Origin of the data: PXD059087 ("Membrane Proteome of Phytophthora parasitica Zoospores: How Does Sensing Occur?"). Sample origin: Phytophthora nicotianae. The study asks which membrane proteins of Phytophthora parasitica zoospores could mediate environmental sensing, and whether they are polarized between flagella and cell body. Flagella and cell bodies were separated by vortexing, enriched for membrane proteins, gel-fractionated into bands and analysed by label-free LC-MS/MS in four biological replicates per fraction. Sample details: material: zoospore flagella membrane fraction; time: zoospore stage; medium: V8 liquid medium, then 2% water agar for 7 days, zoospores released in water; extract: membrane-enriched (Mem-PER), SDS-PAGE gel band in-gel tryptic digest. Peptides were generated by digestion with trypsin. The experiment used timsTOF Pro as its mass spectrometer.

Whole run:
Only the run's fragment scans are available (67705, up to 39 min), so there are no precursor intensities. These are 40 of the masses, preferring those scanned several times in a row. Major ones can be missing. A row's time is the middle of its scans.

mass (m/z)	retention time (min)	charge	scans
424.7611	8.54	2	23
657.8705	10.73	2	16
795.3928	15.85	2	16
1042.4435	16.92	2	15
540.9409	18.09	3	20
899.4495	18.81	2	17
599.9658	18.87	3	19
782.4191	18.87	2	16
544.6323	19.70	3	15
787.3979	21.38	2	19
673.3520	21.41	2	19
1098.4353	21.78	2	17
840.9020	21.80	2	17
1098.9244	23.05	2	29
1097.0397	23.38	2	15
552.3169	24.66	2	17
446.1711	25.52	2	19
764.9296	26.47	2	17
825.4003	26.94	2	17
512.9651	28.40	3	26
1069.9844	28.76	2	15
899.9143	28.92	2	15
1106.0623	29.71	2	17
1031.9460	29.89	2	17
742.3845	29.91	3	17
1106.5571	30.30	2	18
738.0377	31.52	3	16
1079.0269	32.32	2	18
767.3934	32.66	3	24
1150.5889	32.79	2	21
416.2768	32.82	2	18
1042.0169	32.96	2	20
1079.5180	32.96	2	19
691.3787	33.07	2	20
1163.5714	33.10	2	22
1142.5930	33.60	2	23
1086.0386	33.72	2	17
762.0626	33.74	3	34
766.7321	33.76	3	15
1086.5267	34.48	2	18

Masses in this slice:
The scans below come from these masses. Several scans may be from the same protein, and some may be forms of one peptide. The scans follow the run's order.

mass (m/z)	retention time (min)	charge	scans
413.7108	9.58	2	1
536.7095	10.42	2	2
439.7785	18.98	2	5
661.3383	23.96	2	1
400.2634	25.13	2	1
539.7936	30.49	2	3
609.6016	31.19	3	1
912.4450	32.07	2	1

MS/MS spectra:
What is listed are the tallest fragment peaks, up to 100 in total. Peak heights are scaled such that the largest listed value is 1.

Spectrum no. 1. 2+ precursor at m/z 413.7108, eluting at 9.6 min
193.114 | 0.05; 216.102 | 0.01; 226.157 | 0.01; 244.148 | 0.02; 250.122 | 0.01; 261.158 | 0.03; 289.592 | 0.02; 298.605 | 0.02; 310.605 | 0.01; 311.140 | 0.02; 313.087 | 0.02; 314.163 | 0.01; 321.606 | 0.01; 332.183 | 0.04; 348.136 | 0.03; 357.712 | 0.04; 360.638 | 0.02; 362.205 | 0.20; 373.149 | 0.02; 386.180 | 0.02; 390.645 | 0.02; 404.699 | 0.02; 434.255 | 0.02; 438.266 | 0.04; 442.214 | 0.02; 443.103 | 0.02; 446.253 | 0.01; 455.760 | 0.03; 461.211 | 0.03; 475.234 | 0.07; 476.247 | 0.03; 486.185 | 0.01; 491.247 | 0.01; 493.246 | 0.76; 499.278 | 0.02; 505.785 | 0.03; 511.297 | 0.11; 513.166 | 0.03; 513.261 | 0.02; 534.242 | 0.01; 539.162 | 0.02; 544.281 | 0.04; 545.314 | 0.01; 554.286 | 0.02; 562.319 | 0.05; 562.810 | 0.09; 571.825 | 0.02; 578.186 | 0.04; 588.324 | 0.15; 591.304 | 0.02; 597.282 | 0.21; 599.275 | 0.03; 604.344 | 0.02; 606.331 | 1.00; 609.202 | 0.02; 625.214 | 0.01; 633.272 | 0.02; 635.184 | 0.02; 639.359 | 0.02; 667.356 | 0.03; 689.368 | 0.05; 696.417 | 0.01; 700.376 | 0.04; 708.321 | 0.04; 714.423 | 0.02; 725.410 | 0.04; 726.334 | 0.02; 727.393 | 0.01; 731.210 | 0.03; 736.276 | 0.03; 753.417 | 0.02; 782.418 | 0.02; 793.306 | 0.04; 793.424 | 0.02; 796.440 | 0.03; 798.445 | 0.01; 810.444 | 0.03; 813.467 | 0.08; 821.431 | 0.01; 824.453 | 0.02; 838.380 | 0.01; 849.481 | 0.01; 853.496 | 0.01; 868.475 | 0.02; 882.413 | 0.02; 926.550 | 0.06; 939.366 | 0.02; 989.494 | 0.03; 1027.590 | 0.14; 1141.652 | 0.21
Best hit: GYIMTNK
Posterior probability: 55%
Competing matches: none
Source protein: Dolichol kinase (AM587_10003516, A0A0W8CS34), if the peptide is right
Ion assignments: 261.158: y2, 362.205: y3, 493.246: y4, 606.331: y5, 475.234: y4-H2O, 588.324: y5-H2O, 404.699: prec-H2O^2

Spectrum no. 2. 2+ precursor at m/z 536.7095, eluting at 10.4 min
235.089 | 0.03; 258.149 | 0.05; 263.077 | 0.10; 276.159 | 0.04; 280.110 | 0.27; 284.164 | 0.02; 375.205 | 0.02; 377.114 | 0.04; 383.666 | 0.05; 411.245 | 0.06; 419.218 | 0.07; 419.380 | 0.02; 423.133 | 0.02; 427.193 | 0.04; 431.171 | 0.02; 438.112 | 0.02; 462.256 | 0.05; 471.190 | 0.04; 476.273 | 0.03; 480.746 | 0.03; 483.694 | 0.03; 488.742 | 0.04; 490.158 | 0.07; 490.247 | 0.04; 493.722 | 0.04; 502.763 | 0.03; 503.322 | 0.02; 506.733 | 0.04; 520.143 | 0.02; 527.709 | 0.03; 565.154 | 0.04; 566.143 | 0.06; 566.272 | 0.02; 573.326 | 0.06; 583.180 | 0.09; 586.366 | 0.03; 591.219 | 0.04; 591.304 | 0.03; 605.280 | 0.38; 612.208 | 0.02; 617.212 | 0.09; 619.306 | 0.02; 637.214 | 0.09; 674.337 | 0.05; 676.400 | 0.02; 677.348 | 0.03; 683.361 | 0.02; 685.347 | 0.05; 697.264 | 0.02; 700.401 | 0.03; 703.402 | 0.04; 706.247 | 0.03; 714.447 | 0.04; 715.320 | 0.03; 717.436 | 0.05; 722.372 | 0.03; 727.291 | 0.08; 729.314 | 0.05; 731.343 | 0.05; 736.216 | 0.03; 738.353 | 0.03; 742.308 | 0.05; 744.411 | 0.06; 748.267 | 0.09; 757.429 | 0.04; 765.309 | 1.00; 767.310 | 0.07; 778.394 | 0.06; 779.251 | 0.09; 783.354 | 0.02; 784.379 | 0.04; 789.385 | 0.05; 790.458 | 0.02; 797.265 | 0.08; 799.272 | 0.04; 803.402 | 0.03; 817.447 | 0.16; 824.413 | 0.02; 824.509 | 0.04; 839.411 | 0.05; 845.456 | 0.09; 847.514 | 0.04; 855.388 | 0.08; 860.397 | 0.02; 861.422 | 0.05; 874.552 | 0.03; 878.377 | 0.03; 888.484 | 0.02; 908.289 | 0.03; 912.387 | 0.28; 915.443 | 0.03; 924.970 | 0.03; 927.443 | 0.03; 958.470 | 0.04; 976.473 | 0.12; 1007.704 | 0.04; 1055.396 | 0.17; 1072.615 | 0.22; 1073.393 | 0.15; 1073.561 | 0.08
Best hit: C(cam)FC(cam)DVDEK
Posterior probability: 85%
Competing matches: none
Source protein: Dolichol kinase (AM587_10003516, A0A0W8CS34)
Ion assignments: 276.159: y2, 490.247: y4, 605.280: y5, 765.309: y6, 912.387: y7, 797.265: b6, 258.149: y2-H2O, 748.267: y6-NH3, 565.154: b4-H2O, 779.251: b6-H2O, 908.289: b7-H2O, 280.110: a2, 527.709: prec-H2O^2, 423.133: int. FC(cam)D

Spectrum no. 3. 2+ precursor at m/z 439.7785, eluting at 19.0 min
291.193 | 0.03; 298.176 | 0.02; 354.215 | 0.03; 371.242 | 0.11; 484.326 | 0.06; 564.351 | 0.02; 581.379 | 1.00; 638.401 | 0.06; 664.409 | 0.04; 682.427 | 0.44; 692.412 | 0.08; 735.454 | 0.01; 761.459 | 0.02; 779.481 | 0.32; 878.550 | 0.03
Best hit: VPTPLPVR
Posterior probability: 99%
Competing matches: none
Source protein: Dolichol kinase (AM587_10003516, A0A0W8CS34)
Ion assignments: 371.242: y3, 484.326: y4, 581.379: y5, 291.193: y5^2, 682.427: y6, 779.481: y7, 298.176: b3, 354.215: y3-NH3, 564.351: y5-NH3, 878.550: prec

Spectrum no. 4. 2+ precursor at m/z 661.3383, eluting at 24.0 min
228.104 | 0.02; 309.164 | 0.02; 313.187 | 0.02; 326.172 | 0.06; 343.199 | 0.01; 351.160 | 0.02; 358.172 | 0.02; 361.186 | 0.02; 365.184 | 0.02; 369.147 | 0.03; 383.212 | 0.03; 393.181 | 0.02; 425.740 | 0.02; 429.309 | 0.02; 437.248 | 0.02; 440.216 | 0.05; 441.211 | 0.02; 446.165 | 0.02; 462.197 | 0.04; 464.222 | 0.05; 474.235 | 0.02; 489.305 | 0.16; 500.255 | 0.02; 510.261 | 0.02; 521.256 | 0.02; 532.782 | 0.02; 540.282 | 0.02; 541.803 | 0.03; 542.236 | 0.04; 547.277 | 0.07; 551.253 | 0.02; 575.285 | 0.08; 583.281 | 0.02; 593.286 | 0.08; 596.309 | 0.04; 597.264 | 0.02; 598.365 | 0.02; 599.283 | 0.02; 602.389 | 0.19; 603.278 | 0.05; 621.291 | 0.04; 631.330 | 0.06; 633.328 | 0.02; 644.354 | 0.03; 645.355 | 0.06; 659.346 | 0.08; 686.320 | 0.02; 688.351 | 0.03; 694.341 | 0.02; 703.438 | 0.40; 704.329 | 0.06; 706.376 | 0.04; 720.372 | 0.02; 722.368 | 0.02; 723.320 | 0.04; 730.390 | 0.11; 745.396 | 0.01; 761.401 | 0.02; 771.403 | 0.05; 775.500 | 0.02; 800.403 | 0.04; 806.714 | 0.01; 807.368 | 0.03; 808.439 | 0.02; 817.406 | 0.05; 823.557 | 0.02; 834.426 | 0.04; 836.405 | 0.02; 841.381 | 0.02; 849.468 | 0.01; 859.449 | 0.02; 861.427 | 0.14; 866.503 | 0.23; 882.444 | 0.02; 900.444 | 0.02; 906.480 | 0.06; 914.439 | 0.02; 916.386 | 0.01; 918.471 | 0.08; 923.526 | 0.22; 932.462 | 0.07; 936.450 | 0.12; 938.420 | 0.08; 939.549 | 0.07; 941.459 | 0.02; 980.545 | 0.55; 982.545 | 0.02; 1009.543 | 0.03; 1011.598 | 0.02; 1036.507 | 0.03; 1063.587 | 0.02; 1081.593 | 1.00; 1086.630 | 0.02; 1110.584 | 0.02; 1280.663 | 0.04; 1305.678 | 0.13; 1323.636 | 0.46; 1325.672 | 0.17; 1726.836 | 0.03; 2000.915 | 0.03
Best hit: unassigned

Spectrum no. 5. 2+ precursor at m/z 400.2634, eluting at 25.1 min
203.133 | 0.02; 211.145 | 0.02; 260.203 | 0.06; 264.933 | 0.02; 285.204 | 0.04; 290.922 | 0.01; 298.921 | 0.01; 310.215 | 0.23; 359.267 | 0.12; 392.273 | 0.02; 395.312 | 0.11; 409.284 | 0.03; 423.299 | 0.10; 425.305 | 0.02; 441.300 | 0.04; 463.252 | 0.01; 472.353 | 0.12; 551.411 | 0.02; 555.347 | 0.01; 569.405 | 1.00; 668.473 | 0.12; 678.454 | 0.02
Best hit: MVPLVIK
Posterior probability: 99%
Competing matches: none
Source protein: Dolichol kinase (AM587_10003516, A0A0W8CS34)
Ion assignments: 359.267: y3, 472.353: y4, 569.405: y5, 285.204: y5^2, 668.473: y6, 211.145: int. PL, 310.215: int. VPL, 409.284: int. VPLV, 423.299: int. PLVI

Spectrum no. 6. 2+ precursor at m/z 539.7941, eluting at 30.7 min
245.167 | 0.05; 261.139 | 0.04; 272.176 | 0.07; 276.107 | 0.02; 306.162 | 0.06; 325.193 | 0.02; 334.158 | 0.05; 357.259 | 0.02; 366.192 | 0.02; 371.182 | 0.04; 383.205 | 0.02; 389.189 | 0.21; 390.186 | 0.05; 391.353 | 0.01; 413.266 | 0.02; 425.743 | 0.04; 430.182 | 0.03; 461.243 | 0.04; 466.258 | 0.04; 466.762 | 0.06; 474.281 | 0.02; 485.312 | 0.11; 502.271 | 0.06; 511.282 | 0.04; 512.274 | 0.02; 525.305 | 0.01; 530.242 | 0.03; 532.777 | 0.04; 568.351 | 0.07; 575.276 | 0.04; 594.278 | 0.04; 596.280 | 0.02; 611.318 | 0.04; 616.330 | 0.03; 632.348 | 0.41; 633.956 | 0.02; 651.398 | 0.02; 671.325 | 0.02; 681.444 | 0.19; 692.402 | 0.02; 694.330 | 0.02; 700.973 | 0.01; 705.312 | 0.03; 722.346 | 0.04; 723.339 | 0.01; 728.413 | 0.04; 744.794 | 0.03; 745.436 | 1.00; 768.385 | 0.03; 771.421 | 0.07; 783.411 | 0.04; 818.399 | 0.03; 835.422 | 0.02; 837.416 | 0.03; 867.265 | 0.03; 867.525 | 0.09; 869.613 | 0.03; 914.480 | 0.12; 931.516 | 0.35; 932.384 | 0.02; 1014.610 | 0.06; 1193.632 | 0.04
Best hit: FWIM(ox)QLPK
Posterior probability: 98%
Competing matches: none
Source protein: Dolichol kinase (AM587_10003516, A0A0W8CS34)
Ion assignments: 485.312: y4, 632.348: y5, 745.436: y6, 931.516: y7, 466.258: y7^2, 334.158: b2, 594.278: b4, 722.346: b5, 835.422: b6, 568.351: y5-CH4SO, 728.413: y6-NH3, 914.480: y7-NH3, 705.312: b5-NH3, 771.421: b6-CH4SO, 818.399: b6-NH3, 306.162: a2, 389.189: int. IM(ox)Q, 502.271: int. IM(ox)QL

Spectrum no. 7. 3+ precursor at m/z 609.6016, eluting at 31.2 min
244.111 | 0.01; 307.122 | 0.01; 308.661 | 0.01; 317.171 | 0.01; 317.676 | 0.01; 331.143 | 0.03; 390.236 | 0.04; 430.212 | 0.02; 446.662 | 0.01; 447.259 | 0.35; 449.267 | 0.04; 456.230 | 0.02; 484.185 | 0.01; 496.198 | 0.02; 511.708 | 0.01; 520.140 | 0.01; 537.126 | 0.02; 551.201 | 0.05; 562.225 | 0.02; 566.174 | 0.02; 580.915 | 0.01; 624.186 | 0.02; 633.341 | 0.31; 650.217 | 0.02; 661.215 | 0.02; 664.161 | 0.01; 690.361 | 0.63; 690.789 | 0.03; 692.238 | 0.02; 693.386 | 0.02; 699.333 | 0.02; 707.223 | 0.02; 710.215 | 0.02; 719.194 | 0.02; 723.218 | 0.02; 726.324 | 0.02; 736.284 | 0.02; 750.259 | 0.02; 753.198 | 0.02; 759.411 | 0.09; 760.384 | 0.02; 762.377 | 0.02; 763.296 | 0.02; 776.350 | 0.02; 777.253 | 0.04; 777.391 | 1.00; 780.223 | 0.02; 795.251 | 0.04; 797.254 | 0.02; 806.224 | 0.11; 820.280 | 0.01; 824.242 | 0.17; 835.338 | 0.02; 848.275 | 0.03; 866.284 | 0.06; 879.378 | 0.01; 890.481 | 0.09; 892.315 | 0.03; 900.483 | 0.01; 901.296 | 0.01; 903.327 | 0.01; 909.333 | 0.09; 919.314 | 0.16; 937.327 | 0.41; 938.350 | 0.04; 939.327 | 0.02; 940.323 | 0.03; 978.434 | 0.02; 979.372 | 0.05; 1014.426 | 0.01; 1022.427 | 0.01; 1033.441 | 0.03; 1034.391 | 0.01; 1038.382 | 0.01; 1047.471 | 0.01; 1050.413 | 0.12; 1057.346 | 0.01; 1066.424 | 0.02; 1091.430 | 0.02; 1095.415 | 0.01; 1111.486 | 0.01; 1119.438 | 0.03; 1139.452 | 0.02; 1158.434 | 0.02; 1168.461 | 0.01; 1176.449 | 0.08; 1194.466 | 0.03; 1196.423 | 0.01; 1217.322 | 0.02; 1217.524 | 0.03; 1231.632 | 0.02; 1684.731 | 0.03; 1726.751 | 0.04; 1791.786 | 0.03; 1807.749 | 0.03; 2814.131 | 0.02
Best hit: no confident match

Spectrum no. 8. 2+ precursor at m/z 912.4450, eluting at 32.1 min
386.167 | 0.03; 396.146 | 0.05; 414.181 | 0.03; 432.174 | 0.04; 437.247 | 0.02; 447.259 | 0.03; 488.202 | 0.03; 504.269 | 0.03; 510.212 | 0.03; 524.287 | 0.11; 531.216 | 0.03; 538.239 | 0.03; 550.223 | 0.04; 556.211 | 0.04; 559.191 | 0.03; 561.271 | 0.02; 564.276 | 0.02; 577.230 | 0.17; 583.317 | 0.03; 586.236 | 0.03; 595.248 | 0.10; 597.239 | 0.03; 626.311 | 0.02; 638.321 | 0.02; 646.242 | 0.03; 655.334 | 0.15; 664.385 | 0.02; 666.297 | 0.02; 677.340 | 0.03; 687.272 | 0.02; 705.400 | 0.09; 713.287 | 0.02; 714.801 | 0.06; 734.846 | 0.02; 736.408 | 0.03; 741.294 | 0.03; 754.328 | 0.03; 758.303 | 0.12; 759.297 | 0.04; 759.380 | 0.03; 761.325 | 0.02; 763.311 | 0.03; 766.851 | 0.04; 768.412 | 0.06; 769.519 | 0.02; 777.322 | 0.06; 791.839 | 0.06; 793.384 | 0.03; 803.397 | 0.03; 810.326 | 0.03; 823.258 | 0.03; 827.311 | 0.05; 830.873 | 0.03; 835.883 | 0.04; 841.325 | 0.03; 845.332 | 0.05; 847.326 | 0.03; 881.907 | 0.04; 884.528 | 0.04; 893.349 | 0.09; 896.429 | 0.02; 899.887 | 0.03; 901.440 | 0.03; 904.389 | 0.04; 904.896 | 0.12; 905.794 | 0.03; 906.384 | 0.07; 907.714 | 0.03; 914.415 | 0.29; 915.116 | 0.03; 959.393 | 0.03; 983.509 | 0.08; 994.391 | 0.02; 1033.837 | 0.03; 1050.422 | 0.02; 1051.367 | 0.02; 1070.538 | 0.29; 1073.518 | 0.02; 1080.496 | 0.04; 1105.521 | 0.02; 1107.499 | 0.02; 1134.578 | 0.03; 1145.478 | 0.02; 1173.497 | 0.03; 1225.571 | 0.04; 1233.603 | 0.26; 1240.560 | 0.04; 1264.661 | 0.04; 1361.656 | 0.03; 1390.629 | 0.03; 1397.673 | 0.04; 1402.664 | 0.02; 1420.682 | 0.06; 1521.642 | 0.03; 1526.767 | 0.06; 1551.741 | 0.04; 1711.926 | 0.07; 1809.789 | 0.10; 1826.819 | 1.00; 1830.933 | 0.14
Best hit: no reliable match

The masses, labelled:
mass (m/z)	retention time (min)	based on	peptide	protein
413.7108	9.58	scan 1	GYIMTNK (uncertain)	Dolichol kinase (A0A0W8CS34), if the peptide is right
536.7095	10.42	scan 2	C(cam)FC(cam)DVDEK	Dolichol kinase (A0A0W8CS34)
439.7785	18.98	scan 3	VPTPLPVR	Dolichol kinase (A0A0W8CS34)
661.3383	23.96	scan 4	unlabelled	-
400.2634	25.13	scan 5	MVPLVIK	Dolichol kinase (A0A0W8CS34)
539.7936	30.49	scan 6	FWIM(ox)QLPK	Dolichol kinase (A0A0W8CS34)
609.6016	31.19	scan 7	unlabelled	-
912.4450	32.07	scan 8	unlabelled	-

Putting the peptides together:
- Scans 2, 3, 5 and 6: 4 peptides of Dolichol kinase (AM587_10003516, A0A0W8CS34). These scans cover residues 54-61, 134-141, 158-165 and 191-197 of its 387 residues. Scan 1 may belong here too.